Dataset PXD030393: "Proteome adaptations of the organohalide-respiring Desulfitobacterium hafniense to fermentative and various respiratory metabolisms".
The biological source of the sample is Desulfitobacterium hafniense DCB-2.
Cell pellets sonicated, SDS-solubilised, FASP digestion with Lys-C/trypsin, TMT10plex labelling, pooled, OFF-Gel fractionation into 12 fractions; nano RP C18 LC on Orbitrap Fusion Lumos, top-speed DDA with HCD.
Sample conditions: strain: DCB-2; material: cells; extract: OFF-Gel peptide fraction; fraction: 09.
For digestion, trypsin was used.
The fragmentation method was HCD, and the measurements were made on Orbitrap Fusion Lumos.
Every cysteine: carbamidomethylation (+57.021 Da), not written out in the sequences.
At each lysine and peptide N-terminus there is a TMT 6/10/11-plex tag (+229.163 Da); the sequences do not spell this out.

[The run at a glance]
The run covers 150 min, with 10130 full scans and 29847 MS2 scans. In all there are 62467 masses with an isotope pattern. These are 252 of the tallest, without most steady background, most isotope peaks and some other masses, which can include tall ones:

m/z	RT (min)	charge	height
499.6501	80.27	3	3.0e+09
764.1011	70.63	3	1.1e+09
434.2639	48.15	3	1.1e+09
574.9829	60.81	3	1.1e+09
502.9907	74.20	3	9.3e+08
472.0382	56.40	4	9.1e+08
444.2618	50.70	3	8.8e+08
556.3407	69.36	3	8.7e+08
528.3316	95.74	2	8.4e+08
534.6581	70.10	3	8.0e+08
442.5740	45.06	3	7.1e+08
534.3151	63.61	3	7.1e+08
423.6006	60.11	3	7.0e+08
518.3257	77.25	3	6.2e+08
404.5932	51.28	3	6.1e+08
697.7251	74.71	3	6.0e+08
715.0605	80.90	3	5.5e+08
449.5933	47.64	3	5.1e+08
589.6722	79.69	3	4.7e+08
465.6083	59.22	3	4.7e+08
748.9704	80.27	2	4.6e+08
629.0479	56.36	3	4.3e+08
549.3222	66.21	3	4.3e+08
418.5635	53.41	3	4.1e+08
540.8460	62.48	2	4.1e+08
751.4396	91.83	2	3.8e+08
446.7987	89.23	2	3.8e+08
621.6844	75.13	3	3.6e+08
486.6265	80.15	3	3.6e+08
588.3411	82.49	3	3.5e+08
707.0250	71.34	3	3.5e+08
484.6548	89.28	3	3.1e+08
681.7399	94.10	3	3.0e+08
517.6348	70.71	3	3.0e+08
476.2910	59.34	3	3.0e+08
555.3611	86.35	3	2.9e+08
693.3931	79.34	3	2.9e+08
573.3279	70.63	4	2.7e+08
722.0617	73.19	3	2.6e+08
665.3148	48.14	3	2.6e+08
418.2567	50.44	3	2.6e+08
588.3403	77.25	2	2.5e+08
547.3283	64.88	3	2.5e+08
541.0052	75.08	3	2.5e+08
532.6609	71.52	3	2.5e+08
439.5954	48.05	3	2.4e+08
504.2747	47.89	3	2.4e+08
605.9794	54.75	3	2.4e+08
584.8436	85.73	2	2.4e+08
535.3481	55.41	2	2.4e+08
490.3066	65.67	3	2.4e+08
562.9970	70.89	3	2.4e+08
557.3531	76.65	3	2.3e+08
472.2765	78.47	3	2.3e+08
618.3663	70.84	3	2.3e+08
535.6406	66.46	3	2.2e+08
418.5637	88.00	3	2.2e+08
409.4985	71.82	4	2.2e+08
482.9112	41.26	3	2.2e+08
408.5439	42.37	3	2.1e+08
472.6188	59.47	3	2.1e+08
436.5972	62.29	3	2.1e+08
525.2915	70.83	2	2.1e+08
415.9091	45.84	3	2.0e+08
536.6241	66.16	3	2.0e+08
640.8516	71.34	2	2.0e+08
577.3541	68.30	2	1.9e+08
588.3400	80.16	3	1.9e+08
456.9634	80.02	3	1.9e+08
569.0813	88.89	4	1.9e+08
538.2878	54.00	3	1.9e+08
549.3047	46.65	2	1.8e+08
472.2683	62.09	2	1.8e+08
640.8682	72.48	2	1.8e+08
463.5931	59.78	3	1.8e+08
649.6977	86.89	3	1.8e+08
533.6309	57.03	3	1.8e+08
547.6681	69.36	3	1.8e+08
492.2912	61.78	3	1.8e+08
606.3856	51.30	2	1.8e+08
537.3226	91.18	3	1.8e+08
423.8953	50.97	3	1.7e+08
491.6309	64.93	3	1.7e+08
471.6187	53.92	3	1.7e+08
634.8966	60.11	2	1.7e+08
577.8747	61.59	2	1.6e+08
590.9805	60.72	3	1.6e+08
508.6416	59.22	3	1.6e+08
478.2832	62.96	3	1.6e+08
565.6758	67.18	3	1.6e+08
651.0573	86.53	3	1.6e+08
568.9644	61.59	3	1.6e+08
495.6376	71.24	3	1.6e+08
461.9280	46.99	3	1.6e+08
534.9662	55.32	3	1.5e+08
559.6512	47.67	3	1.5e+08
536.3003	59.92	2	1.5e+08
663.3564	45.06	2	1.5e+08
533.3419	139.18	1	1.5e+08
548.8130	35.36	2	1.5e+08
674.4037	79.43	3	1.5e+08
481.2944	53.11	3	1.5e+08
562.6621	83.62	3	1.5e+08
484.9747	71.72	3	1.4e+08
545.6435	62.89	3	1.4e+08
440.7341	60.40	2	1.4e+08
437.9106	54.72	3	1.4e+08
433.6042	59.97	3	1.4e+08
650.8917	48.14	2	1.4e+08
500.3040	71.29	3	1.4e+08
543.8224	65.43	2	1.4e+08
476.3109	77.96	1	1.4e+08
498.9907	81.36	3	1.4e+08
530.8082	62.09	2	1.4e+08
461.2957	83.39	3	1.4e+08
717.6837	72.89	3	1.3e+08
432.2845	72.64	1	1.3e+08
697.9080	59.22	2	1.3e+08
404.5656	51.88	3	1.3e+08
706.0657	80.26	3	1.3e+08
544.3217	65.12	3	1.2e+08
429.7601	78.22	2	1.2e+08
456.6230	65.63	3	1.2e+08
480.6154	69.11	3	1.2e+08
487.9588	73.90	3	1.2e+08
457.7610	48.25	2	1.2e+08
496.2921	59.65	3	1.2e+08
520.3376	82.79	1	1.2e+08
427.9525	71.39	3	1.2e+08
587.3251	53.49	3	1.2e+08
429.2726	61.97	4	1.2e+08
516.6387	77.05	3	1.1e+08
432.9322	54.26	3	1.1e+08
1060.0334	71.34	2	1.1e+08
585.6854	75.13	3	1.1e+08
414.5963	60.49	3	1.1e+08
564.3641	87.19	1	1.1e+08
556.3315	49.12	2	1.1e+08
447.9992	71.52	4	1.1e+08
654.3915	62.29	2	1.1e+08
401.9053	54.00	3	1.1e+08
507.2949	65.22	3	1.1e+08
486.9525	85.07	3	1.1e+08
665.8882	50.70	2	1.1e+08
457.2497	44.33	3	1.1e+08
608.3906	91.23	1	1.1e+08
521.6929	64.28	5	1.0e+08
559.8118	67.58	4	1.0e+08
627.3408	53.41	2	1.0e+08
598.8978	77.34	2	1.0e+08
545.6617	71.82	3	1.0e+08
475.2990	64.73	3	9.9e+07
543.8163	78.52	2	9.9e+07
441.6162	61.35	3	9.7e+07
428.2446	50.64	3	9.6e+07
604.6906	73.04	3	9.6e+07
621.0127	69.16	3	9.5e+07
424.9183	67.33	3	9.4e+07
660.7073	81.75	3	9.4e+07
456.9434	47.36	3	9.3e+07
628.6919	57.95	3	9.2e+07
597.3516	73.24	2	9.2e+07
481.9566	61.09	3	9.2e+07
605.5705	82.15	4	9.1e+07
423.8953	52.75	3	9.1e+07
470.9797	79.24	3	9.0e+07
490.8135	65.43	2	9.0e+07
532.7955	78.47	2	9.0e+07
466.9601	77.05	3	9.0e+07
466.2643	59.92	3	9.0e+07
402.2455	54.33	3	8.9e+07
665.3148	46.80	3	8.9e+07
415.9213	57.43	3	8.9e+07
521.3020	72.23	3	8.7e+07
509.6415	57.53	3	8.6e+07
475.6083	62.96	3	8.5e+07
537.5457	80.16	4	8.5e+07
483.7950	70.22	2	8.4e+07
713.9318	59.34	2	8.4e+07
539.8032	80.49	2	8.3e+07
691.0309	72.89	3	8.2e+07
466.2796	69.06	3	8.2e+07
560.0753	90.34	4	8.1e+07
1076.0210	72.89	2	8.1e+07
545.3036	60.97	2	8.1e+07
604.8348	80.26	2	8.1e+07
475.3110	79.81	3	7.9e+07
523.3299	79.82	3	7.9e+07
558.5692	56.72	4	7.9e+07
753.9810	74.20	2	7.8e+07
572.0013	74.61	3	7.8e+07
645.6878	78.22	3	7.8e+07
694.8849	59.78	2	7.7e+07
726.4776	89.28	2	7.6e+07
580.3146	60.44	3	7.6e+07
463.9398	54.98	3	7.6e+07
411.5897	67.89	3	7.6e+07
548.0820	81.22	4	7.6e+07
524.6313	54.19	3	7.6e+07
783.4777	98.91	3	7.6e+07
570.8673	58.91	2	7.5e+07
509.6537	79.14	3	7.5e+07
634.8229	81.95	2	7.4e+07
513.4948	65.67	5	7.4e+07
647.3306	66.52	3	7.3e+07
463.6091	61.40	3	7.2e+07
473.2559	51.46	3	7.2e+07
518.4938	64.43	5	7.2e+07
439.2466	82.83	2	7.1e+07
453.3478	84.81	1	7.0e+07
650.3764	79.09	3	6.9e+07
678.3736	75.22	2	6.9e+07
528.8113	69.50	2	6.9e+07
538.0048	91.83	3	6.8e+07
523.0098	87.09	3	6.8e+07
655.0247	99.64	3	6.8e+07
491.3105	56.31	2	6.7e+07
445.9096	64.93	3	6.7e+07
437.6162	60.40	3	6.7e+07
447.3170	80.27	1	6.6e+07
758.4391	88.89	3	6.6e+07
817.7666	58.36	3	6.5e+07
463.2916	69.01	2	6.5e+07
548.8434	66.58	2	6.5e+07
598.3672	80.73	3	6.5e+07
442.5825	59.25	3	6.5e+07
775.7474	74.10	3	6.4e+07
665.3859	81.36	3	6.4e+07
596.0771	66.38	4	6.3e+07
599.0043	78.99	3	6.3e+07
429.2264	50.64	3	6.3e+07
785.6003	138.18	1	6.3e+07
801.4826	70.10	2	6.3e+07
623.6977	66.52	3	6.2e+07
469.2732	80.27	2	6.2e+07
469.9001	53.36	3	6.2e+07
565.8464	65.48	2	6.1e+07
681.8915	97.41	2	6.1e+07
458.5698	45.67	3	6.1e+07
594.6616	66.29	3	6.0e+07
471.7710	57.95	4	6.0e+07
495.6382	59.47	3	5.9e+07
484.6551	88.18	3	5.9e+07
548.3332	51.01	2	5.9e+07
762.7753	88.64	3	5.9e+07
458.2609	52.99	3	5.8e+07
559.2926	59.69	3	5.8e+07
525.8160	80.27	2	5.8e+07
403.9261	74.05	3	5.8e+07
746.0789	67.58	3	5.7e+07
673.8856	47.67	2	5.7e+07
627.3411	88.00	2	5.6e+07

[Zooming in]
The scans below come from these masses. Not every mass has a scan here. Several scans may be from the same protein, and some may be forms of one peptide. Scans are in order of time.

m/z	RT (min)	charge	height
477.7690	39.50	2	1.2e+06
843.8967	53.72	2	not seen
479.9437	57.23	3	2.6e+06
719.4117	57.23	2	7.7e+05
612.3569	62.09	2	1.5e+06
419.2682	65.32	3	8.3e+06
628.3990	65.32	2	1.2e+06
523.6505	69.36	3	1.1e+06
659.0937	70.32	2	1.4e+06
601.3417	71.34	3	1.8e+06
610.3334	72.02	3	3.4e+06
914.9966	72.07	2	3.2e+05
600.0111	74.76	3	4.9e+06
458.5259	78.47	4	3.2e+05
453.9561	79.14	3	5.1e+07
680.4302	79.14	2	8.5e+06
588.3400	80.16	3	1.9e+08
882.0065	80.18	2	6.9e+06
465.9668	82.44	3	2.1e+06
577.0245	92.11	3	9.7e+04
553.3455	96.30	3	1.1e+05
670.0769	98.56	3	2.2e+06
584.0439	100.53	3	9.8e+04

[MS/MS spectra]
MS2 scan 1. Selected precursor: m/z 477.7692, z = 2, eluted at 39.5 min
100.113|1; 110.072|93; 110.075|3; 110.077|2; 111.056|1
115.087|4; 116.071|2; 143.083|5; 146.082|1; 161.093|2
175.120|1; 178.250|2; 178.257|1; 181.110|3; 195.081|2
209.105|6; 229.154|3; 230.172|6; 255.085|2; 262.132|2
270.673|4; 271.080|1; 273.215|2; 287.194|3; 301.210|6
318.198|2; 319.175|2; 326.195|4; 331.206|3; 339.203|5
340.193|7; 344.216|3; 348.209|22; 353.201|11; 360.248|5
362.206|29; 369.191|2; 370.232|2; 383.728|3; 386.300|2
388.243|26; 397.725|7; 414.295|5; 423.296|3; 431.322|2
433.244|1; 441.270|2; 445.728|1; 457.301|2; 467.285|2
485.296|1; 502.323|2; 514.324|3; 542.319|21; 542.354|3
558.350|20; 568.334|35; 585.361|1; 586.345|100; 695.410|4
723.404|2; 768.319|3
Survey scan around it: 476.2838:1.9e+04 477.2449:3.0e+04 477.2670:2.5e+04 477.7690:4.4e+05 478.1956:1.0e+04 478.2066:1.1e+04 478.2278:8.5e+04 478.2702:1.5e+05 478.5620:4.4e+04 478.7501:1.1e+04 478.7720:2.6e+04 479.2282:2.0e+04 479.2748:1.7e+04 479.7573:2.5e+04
Best match: GTPTHAAA 99%
Fragment annotation: {"b4": 586.35, "Imm-H": 110.07, "b4-18": 568.33, "b5^2+": 362.21, "b2": 388.24, "a4": 558.35, "b5-18^2+": 353.20, "b6^2+": 397.73, "intact tag": 230.17, "HA internal": 209.11, "a2": 360.25, "y2-18": 143.08, "a5": 695.41, "b1": 287.19, "HA-28 internal": 181.11, "b2-18": 370.23, "b5": 723.40, "y2": 161.09, "y4": 369.19, "a3": 457.30, "b3-18": 467.29, "b3": 485.30, "b7^2+": 433.24}

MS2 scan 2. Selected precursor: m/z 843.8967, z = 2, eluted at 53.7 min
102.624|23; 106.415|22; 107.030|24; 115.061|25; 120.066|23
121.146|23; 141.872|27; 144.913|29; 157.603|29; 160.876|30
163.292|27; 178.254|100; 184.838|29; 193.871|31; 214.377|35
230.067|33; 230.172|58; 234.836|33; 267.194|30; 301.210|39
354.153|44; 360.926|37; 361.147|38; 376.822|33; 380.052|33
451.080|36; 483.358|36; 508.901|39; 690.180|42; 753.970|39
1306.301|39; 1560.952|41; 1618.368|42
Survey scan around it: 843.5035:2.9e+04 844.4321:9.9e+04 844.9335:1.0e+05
Best match: unknown

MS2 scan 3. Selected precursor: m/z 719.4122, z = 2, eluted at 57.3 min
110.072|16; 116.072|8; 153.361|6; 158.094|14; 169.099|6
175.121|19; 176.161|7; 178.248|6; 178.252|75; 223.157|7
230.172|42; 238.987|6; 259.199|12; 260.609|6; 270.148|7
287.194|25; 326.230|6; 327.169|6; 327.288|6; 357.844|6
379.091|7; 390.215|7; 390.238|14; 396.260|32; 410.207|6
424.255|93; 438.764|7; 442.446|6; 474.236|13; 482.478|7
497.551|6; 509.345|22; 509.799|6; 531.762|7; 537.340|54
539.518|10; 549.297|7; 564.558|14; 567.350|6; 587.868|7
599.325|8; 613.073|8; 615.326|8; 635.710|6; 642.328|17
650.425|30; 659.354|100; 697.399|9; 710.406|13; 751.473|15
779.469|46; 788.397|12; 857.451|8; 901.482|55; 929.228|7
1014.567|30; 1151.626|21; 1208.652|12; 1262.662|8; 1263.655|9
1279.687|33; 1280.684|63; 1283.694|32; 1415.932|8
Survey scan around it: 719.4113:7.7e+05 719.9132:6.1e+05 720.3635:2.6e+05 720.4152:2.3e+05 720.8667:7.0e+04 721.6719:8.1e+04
Best match: GHILEPATGTGR 99%
Fragment annotation: {"y7": 659.35, "b2": 424.26, "y9": 901.48, "b3": 537.34, "b5": 779.47, "intact tag": 230.17, "a2": 396.26, "b4": 650.43, "y10": 1014.57, "b1": 287.19, "a3": 509.35, "y11": 1151.63, "y1": 175.12, "y7-17": 642.33, "Imm-H": 110.07, "a5": 751.47, "y1-17": 158.09, "y5-17": 474.24, "precursor-18^2+": 710.41, "a1": 259.20, "y8": 788.40, "b6^2+": 438.76, "PAT internal": 270.15, "y4": 390.22, "PA internal": 169.10, "PATG internal": 327.17}

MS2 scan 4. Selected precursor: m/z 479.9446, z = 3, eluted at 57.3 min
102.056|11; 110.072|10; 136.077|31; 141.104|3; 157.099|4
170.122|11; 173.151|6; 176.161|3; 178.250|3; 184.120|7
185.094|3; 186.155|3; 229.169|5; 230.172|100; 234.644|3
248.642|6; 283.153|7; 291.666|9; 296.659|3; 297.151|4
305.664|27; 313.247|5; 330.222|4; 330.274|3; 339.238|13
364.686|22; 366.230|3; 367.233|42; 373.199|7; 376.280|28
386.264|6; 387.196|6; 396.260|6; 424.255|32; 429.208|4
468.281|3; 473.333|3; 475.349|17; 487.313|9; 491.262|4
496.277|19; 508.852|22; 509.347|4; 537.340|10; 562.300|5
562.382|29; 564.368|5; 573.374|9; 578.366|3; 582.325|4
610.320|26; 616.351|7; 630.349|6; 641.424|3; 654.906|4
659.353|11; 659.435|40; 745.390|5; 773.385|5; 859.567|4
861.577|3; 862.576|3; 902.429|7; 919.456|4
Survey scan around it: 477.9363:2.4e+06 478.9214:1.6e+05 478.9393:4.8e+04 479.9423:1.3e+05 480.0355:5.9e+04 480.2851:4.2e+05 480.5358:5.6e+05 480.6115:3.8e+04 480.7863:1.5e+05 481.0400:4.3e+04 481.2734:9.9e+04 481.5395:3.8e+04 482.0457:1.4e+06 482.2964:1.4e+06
The same neutral mass as scan 3, at another charge and at about the same time. Shared peaks include scan 3's b2, b3 and y7.
Best match: GHILEPATGTGR 90%
Fragment annotation: {"intact tag": 230.17, "b2": 424.26, "y7": 659.35, "Imm-E": 102.06, "b3": 537.34, "Imm-H": 110.07, "a2": 396.26, "y6": 562.30, "y5": 491.26, "a3": 509.35}

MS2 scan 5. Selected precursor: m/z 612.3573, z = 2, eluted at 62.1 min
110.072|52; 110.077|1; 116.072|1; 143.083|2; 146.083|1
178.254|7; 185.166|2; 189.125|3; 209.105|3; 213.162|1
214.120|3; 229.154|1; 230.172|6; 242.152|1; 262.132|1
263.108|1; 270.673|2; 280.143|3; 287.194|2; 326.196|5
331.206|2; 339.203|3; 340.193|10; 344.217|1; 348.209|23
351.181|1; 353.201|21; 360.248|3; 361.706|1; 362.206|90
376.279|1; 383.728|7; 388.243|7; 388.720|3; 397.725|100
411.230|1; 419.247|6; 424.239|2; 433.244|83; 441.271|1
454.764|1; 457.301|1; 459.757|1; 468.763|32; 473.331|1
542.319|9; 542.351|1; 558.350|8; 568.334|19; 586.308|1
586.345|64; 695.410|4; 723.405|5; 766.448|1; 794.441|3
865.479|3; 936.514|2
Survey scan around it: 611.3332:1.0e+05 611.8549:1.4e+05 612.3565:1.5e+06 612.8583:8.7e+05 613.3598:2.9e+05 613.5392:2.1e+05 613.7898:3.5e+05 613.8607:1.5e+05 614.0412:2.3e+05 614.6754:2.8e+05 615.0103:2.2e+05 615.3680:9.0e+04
Relative to scan 1, the neutral mass is about 269.18 Da heavier. Shared peaks include scan 1's b1, b2, b4, b5, b5^2+, b6^2+ and b7^2+.
Best match: GTPTHAAAVIG 99%
Fragment annotation: {"b6^2+": 397.73, "b5^2+": 362.21, "b7^2+": 433.24, "b4": 586.35, "Imm-H": 110.07, "b8^2+": 468.76, "b5-18^2+": 353.20, "b4-18": 568.33, "a4": 558.35, "b2": 388.24, "intact tag": 230.17, "b5": 723.41, "a5": 695.41, "AAA internal": 214.12, "b7": 865.48, "HA internal": 209.11, "y2": 189.13, "a2": 360.25, "b6": 794.44, "HAA internal": 280.14, "b6-18^2+": 388.72, "b7-18^2+": 424.24, "VI-28 internal": 185.17, "AA internal": 143.08, "b1": 287.19, "b8": 936.51, "a3": 457.30, "AAV internal": 242.15, "a6": 766.45, "b8-18^2+": 459.76, "VI internal": 213.16, "HAAA internal": 351.18}

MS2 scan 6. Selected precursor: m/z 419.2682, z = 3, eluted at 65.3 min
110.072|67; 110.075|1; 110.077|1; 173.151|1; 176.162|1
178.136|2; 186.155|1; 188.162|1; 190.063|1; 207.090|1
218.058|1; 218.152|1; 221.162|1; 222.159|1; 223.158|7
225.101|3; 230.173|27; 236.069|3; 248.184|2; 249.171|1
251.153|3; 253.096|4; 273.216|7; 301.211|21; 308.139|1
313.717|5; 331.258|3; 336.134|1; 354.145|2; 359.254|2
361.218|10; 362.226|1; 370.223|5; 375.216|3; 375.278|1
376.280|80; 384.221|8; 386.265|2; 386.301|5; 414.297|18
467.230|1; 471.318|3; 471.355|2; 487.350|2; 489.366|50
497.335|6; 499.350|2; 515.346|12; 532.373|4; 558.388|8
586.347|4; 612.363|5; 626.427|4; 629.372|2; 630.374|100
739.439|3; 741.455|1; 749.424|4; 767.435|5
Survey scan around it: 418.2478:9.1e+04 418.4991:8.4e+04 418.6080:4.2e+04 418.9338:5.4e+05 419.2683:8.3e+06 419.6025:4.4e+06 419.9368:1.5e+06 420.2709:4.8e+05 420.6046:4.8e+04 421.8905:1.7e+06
Best match: ALTDHIK 99%
Fragment annotation: {"b4": 630.37, "y1": 376.28, "Imm-H": 110.07, "y2": 489.37, "intact tag": 230.17, "b1": 301.21, "b2": 414.30, "b3": 515.35, "b5^2+": 384.22, "HI-28 internal": 223.16, "a1": 273.22, "b3-18": 497.34, "y3^2+": 313.72, "a2": 386.30, "b4-18": 612.36, "b5": 767.44, "b5-18": 749.42, "DH internal": 253.10, "y3": 626.43, "b5-18^2+": 375.22, "a5": 739.44, "DH-28 internal": 225.10, "HI internal": 251.15, "y1-17": 359.25, "a3": 487.35, "TDH internal": 354.15, "y2-18": 471.36, "y4": 741.46, "LTDH internal": 467.23, "TDH-18 internal": 336.13, "y4-18^2+": 362.23}

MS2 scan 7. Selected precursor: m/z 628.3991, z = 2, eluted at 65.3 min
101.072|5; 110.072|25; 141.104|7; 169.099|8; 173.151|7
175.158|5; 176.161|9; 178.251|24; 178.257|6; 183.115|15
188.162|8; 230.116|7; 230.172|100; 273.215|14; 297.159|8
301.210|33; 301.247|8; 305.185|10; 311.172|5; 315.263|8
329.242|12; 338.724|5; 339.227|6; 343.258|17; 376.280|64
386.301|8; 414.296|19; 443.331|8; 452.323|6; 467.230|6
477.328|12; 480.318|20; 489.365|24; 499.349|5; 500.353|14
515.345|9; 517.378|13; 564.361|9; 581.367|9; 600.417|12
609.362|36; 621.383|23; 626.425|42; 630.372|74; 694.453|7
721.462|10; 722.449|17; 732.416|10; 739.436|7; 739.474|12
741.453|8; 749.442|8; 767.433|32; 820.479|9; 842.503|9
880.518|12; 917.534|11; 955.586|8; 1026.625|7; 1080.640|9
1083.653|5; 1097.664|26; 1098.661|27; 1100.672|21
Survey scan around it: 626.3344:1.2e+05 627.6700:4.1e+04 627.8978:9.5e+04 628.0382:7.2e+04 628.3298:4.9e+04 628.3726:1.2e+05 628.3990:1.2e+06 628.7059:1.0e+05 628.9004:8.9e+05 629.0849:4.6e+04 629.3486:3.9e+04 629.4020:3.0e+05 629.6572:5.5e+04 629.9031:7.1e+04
Same neutral mass as scan 6, in a different charge state and at about the same time. The peaks in common include that scan's b2, b3, b4, b5, y1, y2, y3 and y4.
Best match: ALTDHIK 99%
Fragment annotation: {"intact tag": 230.17, "b4": 630.37, "y1": 376.28, "y3": 626.43, "b1": 301.21, "b5": 767.43, "Imm-H": 110.07, "y2": 489.37, "b2": 414.30, "a1": 273.22, "b6": 880.52, "y5": 842.50, "b3": 515.35, "y4": 741.45, "a2": 386.30, "y6": 955.59, "a5": 739.44, "LTDH internal": 467.23}

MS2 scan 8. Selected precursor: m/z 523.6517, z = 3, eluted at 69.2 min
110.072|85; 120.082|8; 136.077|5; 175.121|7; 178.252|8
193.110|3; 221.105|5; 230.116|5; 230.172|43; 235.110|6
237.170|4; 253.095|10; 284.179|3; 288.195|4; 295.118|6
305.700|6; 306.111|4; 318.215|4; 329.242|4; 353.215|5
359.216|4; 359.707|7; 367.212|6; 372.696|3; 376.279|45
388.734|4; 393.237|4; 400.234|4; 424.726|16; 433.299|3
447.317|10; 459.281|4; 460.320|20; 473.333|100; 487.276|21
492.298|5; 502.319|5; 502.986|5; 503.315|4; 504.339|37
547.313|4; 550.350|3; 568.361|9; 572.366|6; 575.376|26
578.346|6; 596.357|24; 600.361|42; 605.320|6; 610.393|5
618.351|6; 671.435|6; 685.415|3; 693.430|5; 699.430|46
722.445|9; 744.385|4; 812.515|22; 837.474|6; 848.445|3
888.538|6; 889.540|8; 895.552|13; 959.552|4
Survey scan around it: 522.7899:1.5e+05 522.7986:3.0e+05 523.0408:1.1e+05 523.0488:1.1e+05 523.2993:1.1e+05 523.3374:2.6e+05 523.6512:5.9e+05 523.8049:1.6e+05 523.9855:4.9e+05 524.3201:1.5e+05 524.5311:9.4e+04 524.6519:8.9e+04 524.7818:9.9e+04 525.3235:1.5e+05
Best match: EGAIVLM(+15.99)HPK 99%
Fragment annotation: {"y2": 473.33, "Imm-H": 110.07, "b5": 699.43, "y1": 376.28, "intact tag": 230.17, "b4": 600.36, "b6": 812.52, "b3": 487.28, "b7-64": 895.55, "a4": 572.37, "a5": 671.44, "y3^2+": 305.70, "y3": 610.39, "precursor-64^3+": 502.32, "y4-64": 693.43, "b7": 959.55, "y2^2+": 237.17, "a3": 459.28, "b1": 359.22}

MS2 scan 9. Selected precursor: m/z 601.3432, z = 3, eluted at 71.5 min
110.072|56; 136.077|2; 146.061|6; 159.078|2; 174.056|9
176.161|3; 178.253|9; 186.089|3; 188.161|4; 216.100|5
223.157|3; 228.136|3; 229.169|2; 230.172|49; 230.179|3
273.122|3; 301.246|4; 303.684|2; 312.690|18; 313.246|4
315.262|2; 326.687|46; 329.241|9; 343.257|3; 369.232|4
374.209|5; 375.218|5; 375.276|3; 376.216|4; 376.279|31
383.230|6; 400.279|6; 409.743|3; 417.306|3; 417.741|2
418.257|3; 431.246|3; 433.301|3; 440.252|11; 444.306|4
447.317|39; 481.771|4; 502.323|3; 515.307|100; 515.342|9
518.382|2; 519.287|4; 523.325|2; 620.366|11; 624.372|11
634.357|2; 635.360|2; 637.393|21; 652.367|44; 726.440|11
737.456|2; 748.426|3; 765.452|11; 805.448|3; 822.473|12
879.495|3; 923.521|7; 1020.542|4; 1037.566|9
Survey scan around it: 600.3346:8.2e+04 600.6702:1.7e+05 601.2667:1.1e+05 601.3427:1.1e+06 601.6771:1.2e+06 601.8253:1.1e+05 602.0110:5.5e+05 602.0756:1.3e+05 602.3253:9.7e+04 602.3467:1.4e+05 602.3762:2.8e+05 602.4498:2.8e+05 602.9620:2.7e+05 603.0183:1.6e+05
Best match: VADHLNTGQW(+3.99)AK 90%
Fragment annotation: {"b3": 515.31, "Imm-H": 110.07, "intact tag": 230.17, "b4^2+": 326.69, "b4": 652.37, "y2": 447.32, "y1": 376.28, "y3": 637.39, "y5": 822.47, "a4": 624.37, "b5": 765.45, "b6^2+": 440.25, "y3-17": 620.37, "b1": 329.24, "b8": 1037.57, "y6": 923.52, "b5^2+": 383.23, "b2": 400.28, "NT internal": 216.10, "b8-17": 1020.54, "a1": 301.25, "b7-18^2+": 481.77, "b8^2+": 519.29, "y5-17": 805.45, "LN internal": 228.14, "b6": 879.50, "y4-17": 748.43, "NTG internal": 273.12, "GQ internal": 186.09, "b6-18^2+": 431.25, "TG internal": 159.08, "a5": 737.46, "y9-18^2+": 635.36, "b4-18": 634.36}

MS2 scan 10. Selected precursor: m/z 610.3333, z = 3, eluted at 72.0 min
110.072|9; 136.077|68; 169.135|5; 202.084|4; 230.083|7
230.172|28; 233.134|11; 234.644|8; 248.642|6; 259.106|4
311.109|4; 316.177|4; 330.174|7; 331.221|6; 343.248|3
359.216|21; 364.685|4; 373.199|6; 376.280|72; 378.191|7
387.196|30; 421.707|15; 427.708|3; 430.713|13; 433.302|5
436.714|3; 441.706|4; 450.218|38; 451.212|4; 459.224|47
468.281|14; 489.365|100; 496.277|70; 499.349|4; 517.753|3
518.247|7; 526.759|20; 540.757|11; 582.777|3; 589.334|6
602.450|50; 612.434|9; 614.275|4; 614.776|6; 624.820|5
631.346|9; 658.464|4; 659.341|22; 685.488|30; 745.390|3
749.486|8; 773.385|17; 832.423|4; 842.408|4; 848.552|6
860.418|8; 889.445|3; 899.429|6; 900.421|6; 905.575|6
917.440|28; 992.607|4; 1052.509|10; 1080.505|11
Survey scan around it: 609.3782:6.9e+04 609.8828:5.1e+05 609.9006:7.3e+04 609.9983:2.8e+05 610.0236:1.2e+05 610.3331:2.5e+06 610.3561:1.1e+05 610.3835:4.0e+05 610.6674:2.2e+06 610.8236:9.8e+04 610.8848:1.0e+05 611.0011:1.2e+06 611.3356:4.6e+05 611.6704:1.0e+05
Best match: EHYNSGYM(+15.99)ILK 99%
Fragment annotation: {"y2": 489.37, "y1": 376.28, "b2": 496.28, "Imm-Y": 136.08, "y3": 602.45, "b6^2+": 459.22, "b6-18^2+": 450.22, "b4^2+": 387.20, "y4-64": 685.49, "intact tag": 230.17, "b6": 917.44, "b3": 659.34, "b1": 359.22, "b4": 773.39, "b5-18^2+": 421.71, "a2": 468.28, "b5^2+": 430.71, "b7": 1080.51, "b7^2+": 540.76, "a7": 1052.51, "a3": 631.35, "Imm-H": 110.07, "b5": 860.42, "y4": 749.49, "b4-18^2+": 378.19, "b3^2+": 330.17, "b2^2+": 248.64, "y6-64": 905.58, "a1": 331.22, "b6-18": 899.43, "b6-17": 900.42, "y5-64": 848.55, "b8^2+ isotope": 614.78, "a5": 832.42, "b8^2+": 614.28, "YM(+15.99) internal": 311.11, "y7-64": 992.61, "NS internal": 202.08, "b5-18": 842.41, "NSG internal": 259.11, "a4": 745.39, "a6": 889.45}

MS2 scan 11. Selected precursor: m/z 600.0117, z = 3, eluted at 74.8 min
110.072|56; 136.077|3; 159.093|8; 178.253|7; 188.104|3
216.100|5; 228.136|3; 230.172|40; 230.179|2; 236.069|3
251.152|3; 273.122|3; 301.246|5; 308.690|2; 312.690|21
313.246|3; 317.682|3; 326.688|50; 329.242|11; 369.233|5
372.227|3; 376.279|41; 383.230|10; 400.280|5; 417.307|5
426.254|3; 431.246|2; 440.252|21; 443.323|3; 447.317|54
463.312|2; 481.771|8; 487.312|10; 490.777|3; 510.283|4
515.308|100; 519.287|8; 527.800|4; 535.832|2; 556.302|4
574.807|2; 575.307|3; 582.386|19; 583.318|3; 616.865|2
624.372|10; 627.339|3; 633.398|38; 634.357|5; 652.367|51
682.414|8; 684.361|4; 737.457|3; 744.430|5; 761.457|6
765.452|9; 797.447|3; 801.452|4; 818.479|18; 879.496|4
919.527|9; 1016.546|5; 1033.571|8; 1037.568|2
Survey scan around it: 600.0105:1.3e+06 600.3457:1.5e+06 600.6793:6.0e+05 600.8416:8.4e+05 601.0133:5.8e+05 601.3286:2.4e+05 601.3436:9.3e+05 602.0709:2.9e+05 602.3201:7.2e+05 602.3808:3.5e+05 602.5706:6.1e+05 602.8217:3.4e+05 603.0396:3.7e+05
Against scan 9, this peptide measures about 3.99 Da lighter. Recurring here: scan 9's b5, b5^2+, b6, b6^2+, b8, b8^2+, y1 and y2. Moved by the same mass: that scan's y3 to 633.40, y5 to 818.48, y6 to 919.53.
Best match: VADHLNTGQWAK 99%
Fragment annotation: {"b3": 515.31, "Imm-H": 110.07, "y2": 447.32, "b4": 652.37, "b4^2+": 326.69, "y1": 376.28, "intact tag": 230.17, "y3": 633.40, "b6^2+": 440.25, "y5": 818.48, "b1": 329.24, "b5^2+": 383.23, "a4": 624.37, "a3": 487.31, "b5": 765.45, "y6": 919.53, "y7": 1033.57, "Imm-W": 159.09, "b7-18^2+": 481.77, "b8^2+": 519.29, "y4": 761.46, "a1": 301.25, "b2": 400.28, "y7-17": 1016.55, "y4-17": 744.43, "NT internal": 216.10, "b4-18": 634.36, "b8-18^2+": 510.28, "y5-17": 801.45, "b6": 879.50, "LN internal": 228.14, "a5": 737.46, "b4-18^2+": 317.68, "b9^2+": 583.32, "NTG internal": 273.12, "b9-17^2+ isotope": 575.31, "NT-28 internal": 188.10, "b7^2+": 490.78, "HL internal": 251.15, "y3-17^2+": 308.69, "b6-18^2+": 431.25, "b9-17^2+": 574.81, "b8": 1037.57}

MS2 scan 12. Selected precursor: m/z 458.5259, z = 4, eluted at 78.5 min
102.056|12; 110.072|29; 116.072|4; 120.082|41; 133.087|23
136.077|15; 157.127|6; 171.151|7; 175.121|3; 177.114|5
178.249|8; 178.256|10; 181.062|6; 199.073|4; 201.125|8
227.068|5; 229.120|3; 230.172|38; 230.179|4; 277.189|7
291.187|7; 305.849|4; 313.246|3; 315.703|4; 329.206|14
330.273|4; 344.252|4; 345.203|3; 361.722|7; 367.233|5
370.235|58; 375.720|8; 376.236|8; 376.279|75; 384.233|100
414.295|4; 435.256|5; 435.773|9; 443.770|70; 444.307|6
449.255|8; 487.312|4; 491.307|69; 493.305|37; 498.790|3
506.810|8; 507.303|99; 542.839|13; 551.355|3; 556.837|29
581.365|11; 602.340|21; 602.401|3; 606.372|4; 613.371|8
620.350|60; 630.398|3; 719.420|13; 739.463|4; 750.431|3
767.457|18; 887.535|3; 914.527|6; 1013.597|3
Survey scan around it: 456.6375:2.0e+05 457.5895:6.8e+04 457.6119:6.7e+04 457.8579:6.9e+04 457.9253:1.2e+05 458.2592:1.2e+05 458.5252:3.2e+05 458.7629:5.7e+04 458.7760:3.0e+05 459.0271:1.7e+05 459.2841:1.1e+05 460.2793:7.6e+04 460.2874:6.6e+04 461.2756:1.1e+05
Best match: RPFHFVVVEDK 99%
Fragment annotation: {"b4^2+": 384.23, "b6^2+": 507.30, "y1": 376.28, "y2": 491.31, "y3": 620.35, "Imm-F": 120.08, "intact tag": 230.17, "Imm-H": 110.07, "b7^2+": 556.84, "y3-18": 602.34, "b4": 767.46, "y4": 719.42, "Imm-E": 102.06, "b3-17": 613.37, "b5-17^2+": 449.26, "VE-28 internal": 201.13, "b4-17^2+": 375.72, "b5": 914.53, "b3^2+": 315.70, "b8^2+": 606.37, "a4": 739.46, "b4-17": 750.43, "b3": 630.40, "VE internal": 229.12, "b6-17^2+": 498.79, "b6": 1013.60, "a3": 602.40}

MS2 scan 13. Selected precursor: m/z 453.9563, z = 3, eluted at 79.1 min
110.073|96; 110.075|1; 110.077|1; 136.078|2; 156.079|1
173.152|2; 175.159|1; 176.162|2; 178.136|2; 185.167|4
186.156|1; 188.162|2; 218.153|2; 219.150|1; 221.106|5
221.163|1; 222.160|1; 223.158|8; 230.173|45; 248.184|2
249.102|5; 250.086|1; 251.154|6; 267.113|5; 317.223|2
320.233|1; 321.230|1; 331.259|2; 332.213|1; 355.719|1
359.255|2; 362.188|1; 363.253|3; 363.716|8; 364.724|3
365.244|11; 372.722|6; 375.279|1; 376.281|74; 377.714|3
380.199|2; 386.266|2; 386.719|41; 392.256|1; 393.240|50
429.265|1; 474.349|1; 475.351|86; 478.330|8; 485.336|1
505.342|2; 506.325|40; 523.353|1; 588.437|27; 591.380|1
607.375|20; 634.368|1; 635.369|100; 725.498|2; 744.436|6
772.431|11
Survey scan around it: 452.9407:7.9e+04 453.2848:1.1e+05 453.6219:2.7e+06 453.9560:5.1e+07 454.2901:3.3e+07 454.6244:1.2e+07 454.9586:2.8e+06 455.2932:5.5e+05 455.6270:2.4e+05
Best match: YLEHLVK 99%
Fragment annotation: {"b3": 635.37, "Imm-H": 110.07, "y2": 475.35, "y1": 376.28, "b1": 393.24, "intact tag": 230.17, "b4^2+": 386.72, "b2": 506.33, "y3": 588.44, "a3": 607.38, "b4": 772.43, "a1": 365.24, "a2": 478.33, "HL-28 internal": 223.16, "a4": 744.44, "HL internal": 251.15, "EH-18 internal": 249.10, "EH internal": 267.11, "y4^2+": 363.25, "b4-18^2+": 377.71, "LEH internal": 380.20, "Imm-Y": 136.08, "y1-17": 359.26, "y4": 725.50, "LEH-18 internal": 362.19}

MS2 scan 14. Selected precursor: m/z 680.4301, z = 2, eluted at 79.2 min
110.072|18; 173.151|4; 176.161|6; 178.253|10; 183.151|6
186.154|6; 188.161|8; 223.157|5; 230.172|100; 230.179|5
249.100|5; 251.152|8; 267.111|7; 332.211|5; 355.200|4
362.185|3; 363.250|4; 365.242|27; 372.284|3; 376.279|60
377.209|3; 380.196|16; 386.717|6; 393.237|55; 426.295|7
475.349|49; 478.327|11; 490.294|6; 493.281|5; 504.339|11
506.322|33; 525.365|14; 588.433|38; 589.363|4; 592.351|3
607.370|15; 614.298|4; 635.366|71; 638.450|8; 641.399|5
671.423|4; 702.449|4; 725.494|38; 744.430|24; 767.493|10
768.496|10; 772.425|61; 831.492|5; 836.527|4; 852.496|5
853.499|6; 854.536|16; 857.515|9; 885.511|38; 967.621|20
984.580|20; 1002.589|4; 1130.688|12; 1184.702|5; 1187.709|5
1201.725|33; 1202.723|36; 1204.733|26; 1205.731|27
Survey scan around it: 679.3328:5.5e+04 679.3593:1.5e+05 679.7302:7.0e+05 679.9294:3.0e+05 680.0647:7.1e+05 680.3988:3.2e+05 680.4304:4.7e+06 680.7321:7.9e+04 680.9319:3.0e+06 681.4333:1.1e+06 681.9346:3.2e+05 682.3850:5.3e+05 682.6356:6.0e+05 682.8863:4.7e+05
The same neutral mass as scan 13, at another charge and at about the same time. The peaks in common include that scan's b3, b4, b4^2+, y1, y2, y3, y4 and y4^2+.
Best match: YLEHLVK 99%
Fragment annotation: {"intact tag": 230.17, "b3": 635.37, "b4": 772.43, "y1": 376.28, "b1": 393.24, "y2": 475.35, "y4": 725.49, "y3": 588.43, "b5": 885.51, "b2": 506.32, "a1": 365.24, "a4": 744.43, "b6": 984.58, "y6": 967.62, "Imm-H": 110.07, "LEH internal": 380.20, "y5": 854.54, "a3": 607.37, "a2": 478.33, "a5": 857.52, "HL internal": 251.15, "EH internal": 267.11, "b4^2+": 386.72, "LEHL internal": 493.28, "HL-28 internal": 223.16, "EH-18 internal": 249.10, "y4^2+": 363.25, "y5-18": 836.53, "precursor-18^2+": 671.42, "LEH-18 internal": 362.19}

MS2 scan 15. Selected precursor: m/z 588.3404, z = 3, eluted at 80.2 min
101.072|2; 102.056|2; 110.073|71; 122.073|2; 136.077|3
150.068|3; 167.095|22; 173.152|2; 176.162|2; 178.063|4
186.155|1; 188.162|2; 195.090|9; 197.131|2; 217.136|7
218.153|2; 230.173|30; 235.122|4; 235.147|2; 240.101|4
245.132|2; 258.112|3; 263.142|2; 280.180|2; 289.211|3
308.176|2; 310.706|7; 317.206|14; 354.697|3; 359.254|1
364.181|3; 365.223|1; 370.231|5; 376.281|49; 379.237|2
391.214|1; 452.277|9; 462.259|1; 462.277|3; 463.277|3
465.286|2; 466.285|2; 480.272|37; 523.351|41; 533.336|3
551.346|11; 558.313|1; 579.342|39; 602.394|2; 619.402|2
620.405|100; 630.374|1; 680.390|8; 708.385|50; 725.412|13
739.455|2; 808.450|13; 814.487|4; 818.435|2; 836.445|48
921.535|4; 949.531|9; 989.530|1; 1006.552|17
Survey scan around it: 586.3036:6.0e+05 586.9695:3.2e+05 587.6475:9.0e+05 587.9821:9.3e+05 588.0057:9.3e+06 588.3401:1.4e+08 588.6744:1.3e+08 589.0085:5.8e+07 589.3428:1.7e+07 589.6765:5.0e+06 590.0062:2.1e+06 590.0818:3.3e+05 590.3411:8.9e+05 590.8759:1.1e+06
Best match: SYVEQIGHPFK 99%
Fragment annotation: {"y3": 620.41, "Imm-H": 110.07, "b4": 708.39, "y1": 376.28, "b5": 836.45, "y2": 523.35, "b3": 579.34, "b2": 480.27, "intact tag": 230.17, "GH-28 internal": 167.10, "b7": 1006.55, "b1": 317.21, "a5": 808.45, "a3": 551.35, "b6": 949.53, "GH internal": 195.09, "a2": 452.28, "a4": 680.39, "y3^2+": 310.71, "PF-28 internal": 217.14, "y5": 814.49, "HP internal": 235.12, "EQ-18 internal": 240.10, "a6": 921.54, "Imm-Y": 136.08, "a1": 289.21, "EQ internal": 258.11, "Imm-E": 102.06, "Imm-Q": 101.07, "YV internal": 263.14, "y3-18": 602.39, "y4-18": 739.46, "b5-18": 818.44, "PF internal": 245.13, "YV-28 internal": 235.15, "IGH internal": 308.18, "y4^2+": 379.24, "b7-17": 989.53, "b2-18": 462.26, "y1-17": 359.25}

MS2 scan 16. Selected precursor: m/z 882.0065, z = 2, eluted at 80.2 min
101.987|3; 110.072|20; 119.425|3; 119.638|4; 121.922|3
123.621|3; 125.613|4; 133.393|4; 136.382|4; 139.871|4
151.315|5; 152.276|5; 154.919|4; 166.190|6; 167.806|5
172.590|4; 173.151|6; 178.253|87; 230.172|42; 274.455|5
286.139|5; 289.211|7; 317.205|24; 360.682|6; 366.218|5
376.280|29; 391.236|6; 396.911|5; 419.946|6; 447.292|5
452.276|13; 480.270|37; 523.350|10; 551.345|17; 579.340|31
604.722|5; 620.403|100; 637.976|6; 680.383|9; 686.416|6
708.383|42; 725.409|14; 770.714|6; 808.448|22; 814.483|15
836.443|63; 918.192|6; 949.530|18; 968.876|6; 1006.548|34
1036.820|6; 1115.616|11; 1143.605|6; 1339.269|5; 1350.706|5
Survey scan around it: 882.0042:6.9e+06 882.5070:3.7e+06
The same neutral mass as scan 15, at another charge and at about the same time. Shared peaks include that scan's b4, b5, b6, b7, y1, y2, y3 and y5.
Best match: SYVEQIGHPFK 99%
Fragment annotation: {"y3": 620.40, "b5": 836.44, "intact tag": 230.17, "b4": 708.38, "b2": 480.27, "b7": 1006.55, "b3": 579.34, "y1": 376.28, "b1": 317.21, "a5": 808.45, "Imm-H": 110.07, "b6": 949.53, "a3": 551.35, "y5": 814.48, "a2": 452.28, "a8": 1115.62, "y2": 523.35, "a4": 680.38, "a1": 289.21, "b8": 1143.61}

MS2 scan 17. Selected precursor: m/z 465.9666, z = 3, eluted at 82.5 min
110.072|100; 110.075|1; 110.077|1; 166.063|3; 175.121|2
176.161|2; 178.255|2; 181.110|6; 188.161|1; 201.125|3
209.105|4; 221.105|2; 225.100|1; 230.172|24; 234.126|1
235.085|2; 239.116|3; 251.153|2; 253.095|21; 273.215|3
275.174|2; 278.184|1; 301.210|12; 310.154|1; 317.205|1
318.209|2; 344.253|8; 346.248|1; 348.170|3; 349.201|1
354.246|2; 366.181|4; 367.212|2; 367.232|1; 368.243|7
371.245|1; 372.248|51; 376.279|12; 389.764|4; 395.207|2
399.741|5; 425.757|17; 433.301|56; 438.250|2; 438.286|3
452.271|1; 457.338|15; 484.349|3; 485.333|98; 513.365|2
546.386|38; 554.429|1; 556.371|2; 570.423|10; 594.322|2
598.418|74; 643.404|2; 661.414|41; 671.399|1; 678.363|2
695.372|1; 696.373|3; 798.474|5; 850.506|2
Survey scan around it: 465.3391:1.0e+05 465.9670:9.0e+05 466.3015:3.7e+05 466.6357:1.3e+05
Best match: AALLHDIGK 75%; alternatively AALLHDLGK 25%
These differ only by I and L, which have the same mass.
Fragment annotation under the best match: {"Imm-H": 110.07, "b3": 485.33, "b4": 598.42, "y2": 433.30, "b2": 372.25, "y4": 661.41, "y3": 546.39, "intact tag": 230.17, "HD internal": 253.10, "b6^2+": 425.76, "a3": 457.34, "y1": 376.28, "b1": 301.21, "a4": 570.42, "a2": 344.25, "b5^2+": 368.24, "y5": 798.47, "y5^2+": 399.74, "LHD internal": 366.18, "a1": 273.22, "LH internal": 251.15, "b6": 850.51, "y4-18": 643.40, "HD-28 internal": 225.10}

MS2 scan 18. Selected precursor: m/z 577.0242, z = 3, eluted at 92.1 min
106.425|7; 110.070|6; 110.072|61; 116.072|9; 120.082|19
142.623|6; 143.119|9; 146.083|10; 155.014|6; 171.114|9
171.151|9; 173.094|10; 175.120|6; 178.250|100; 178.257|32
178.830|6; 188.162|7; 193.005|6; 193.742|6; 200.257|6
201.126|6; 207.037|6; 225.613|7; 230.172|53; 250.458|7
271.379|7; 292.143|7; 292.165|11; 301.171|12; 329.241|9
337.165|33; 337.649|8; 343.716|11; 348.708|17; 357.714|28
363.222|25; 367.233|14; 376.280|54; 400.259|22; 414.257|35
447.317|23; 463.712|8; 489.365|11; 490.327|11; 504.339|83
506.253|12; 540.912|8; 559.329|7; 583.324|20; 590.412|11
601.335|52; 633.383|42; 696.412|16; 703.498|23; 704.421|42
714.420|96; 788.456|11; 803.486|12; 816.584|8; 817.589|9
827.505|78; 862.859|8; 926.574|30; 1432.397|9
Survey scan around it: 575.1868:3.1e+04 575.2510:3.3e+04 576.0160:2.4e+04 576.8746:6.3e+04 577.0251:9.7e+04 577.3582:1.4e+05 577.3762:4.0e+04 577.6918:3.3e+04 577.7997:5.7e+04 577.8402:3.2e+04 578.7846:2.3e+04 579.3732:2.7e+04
Best match: HFSIIVVAEGAK 99%
Fragment annotation: {"b4": 714.42, "y3": 504.34, "b5": 827.51, "Imm-H": 110.07, "y1": 376.28, "intact tag": 230.17, "b3": 601.34, "y5": 704.42, "y4": 633.38, "b5^2+": 414.26, "b6": 926.57, "b4^2+": 357.71, "y2": 447.32, "b3-18": 583.32, "Imm-F": 120.08, "b4-18^2+": 348.71, "b4-18": 696.41, "b1": 367.23, "y6": 803.49, "b3^2+": 301.17, "b3-18^2+": 292.17, "VA internal": 171.11, "VA-28 internal": 143.12, "SI internal": 201.13}

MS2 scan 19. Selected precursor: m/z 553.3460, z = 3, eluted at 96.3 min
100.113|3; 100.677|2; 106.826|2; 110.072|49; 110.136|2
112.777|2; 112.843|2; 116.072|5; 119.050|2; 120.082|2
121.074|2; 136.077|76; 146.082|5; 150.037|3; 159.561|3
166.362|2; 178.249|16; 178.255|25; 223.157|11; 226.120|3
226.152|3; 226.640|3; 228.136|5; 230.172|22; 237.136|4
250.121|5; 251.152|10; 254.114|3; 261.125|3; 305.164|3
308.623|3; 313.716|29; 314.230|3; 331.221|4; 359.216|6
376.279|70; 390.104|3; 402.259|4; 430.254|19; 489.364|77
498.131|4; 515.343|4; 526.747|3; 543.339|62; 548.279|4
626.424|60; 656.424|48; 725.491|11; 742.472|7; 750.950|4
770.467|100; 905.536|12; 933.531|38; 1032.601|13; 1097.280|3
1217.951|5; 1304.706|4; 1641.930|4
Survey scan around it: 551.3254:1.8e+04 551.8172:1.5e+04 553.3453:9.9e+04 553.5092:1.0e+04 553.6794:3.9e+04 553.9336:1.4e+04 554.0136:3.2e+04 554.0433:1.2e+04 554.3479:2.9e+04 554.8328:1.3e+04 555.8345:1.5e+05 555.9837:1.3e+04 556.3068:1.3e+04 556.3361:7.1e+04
Best match: Q(+0.98)ALLNYVHLK 99%
Fragment annotation: {"b5": 770.47, "y2": 489.36, "Imm-Y": 136.08, "y1": 376.28, "b3": 543.34, "y3": 626.42, "Imm-H": 110.07, "b4": 656.42, "b6": 933.53, "y3^2+": 313.72, "intact tag": 230.17, "b2": 430.25, "b7": 1032.60, "a6": 905.54, "HL-28 internal": 223.16, "y4": 725.49, "HL internal": 251.15, "a5": 742.47, "b1": 359.22, "LN internal": 228.14, "VH internal": 237.14, "a3": 515.34, "a2": 402.26, "a1": 331.22}

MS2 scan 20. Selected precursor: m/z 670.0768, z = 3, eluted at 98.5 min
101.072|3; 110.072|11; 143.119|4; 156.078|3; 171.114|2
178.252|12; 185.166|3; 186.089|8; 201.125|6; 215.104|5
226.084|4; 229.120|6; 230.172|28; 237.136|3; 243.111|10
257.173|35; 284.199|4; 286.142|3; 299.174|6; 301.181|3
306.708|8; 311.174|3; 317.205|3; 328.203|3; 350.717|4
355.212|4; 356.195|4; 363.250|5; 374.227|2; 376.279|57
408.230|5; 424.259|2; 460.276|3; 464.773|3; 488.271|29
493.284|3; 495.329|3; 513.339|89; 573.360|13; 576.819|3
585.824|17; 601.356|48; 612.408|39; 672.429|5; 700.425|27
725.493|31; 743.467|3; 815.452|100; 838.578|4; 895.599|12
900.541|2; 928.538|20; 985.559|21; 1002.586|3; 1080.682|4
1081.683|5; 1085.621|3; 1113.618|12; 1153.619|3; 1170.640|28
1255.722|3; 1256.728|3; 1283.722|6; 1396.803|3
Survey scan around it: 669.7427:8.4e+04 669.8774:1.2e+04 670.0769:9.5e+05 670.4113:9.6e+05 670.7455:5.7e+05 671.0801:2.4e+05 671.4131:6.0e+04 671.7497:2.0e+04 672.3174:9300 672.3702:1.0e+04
Best match: SGNLVDLGQGILVHK 99%
Fragment annotation: {"b6": 815.45, "y2": 513.34, "y1": 376.28, "b4": 601.36, "y3": 612.41, "y2^2+": 257.17, "y4": 725.49, "b3": 488.27, "intact tag": 230.17, "b10": 1170.64, "b5": 700.43, "b8": 985.56, "b7": 928.54, "a4": 573.36, "y6": 895.60, "b9": 1113.62, "Imm-H": 110.07, "GQG internal": 243.11, "GQ internal": 186.09, "y3^2+": 306.71, "LGQ internal": 299.17, "b11": 1283.72, "DL-28 internal": 201.13, "DL internal": 229.12, "VD internal": 215.10, "a5": 672.43, "y8 isotope": 1081.68, "y4^2+": 363.25, "LGQG internal": 356.20, "LG-28 internal": 143.12, "y8": 1080.68, "y5": 838.58, "GIL internal": 284.20, "VH internal": 237.14, "Imm-Q": 101.07, "a9": 1085.62, "a3": 460.28, "b12": 1396.80, "b1": 317.21, "y2-18": 495.33, "DLG internal": 286.14, "b10-17": 1153.62, "LG internal": 171.11, "a7": 900.54, "b2": 374.23}

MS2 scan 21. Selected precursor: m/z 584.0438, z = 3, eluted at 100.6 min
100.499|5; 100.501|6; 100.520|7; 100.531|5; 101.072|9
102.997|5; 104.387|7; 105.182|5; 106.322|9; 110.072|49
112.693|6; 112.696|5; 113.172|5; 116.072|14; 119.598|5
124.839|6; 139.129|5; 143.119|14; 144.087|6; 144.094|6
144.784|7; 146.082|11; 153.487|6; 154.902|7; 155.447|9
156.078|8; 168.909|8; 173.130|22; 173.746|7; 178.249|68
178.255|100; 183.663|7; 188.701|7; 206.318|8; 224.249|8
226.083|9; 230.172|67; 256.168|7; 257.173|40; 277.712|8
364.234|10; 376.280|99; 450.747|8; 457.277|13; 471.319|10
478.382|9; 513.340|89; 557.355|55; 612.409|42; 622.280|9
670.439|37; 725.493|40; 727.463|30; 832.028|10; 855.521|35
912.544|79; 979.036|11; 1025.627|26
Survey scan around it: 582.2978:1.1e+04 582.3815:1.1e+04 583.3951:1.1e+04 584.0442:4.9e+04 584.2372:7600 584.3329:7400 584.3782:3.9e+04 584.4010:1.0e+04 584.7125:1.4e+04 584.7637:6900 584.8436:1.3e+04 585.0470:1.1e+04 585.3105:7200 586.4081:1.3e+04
Against scan 20, the neutral mass is about 258.10 Da lighter. The peaks in common include scan 20's y1, y2, y2^2+, y3 and y4. Moved by the same mass: scan 20's b6 to 557.36 (b3 here), b7 to 670.44 (b4 here), b8 to 727.46 (b5 here), b9 to 855.52 (b6 here), b10 to 912.54 (b7 here).
Best match: LVDLGQGILVHK 99%
Fragment annotation: {"y1": 376.28, "y2": 513.34, "b7": 912.54, "intact tag": 230.17, "b3": 557.36, "Imm-H": 110.07, "y3": 612.41, "y2^2+": 257.17, "y4": 725.49, "b4": 670.44, "b6": 855.52, "b5": 727.46, "b8": 1025.63, "Imm-Q": 101.07}

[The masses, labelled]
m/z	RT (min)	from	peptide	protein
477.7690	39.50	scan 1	GTPTHAAA	hppA
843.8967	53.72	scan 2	unknown	-
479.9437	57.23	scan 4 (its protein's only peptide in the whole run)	GHILEPATGTGR	Methyltransferase type 11 (B8FWG3) (rests on one peptide)
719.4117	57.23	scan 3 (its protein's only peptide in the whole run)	GHILEPATGTGR	Methyltransferase type 11 (B8FWG3) (rests on one peptide)
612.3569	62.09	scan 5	GTPTHAAAVIG	hppA
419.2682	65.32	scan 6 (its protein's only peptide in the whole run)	ALTDHIK	TIR domain-containing protein (B8FXQ6) (rests on one peptide)
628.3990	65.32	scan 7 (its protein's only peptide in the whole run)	ALTDHIK	TIR domain-containing protein (B8FXQ6) (rests on one peptide)
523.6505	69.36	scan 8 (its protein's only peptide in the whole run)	EGAIVLM(+15.99)HPK	Polysaccharide deacetylase (B8FQZ9) (rests on one peptide)
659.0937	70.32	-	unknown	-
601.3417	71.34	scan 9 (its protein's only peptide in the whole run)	VADHLNTGQW(+3.99)AK	serC (rests on one peptide)
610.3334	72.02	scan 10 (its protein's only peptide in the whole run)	EHYNSGYM(+15.99)ILK	cas1 (rests on one peptide)
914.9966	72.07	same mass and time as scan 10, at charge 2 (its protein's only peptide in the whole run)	EHYNSGYM(+15.99)ILK	cas1 (rests on one peptide)
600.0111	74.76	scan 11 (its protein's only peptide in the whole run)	VADHLNTGQWAK	serC (rests on one peptide)
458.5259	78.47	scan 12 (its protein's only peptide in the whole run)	RPFHFVVVEDK	Nitroreductase (B8FZA1) (rests on one peptide)
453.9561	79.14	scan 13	YLEHLVK	Transcriptional regulatory protein (B8G181)
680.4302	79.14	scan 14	YLEHLVK	Transcriptional regulatory protein (B8G181)
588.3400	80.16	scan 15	SYVEQIGHPFK	Transcriptional regulatory protein (B8G181)
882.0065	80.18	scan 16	SYVEQIGHPFK	Transcriptional regulatory protein (B8G181)
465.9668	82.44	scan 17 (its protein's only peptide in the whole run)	AALLHDIGK (I or L uncertain)	Metal dependent phosphohydrolase (B8FTM2) (rests on one peptide)
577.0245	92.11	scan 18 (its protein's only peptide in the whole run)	HFSIIVVAEGAK	pfkA (rests on one peptide)
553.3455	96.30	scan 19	Q(+0.98)ALLNYVHLK	Transcriptional regulatory protein (B8G181)
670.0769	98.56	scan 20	SGNLVDLGQGILVHK	Selenocysteine-specific elongation factor (B8FUK1)
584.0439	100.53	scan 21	LVDLGQGILVHK	Selenocysteine-specific elongation factor (B8FUK1)

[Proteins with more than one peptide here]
- Scans 1 and 5: 2 peptides of Putative K(+)-stimulated pyrophosphate-energized sodium pump (hppA, B8FXV7). These scans cover residues 627-637 of its 671 residues.
- Scans 13, 14, 15, 16 and 19: 3 peptides of Transcriptional regulatory protein (Dhaf_1239, B8G181). These scans cover residues 21-31, 116-125 and 197-203 of its 225 residues.
- Scans 20 and 21: 2 peptides of Selenocysteine-specific elongation factor (Dhaf_4266, B8FUK1). These scans cover residues 558-572 of its 634 residues.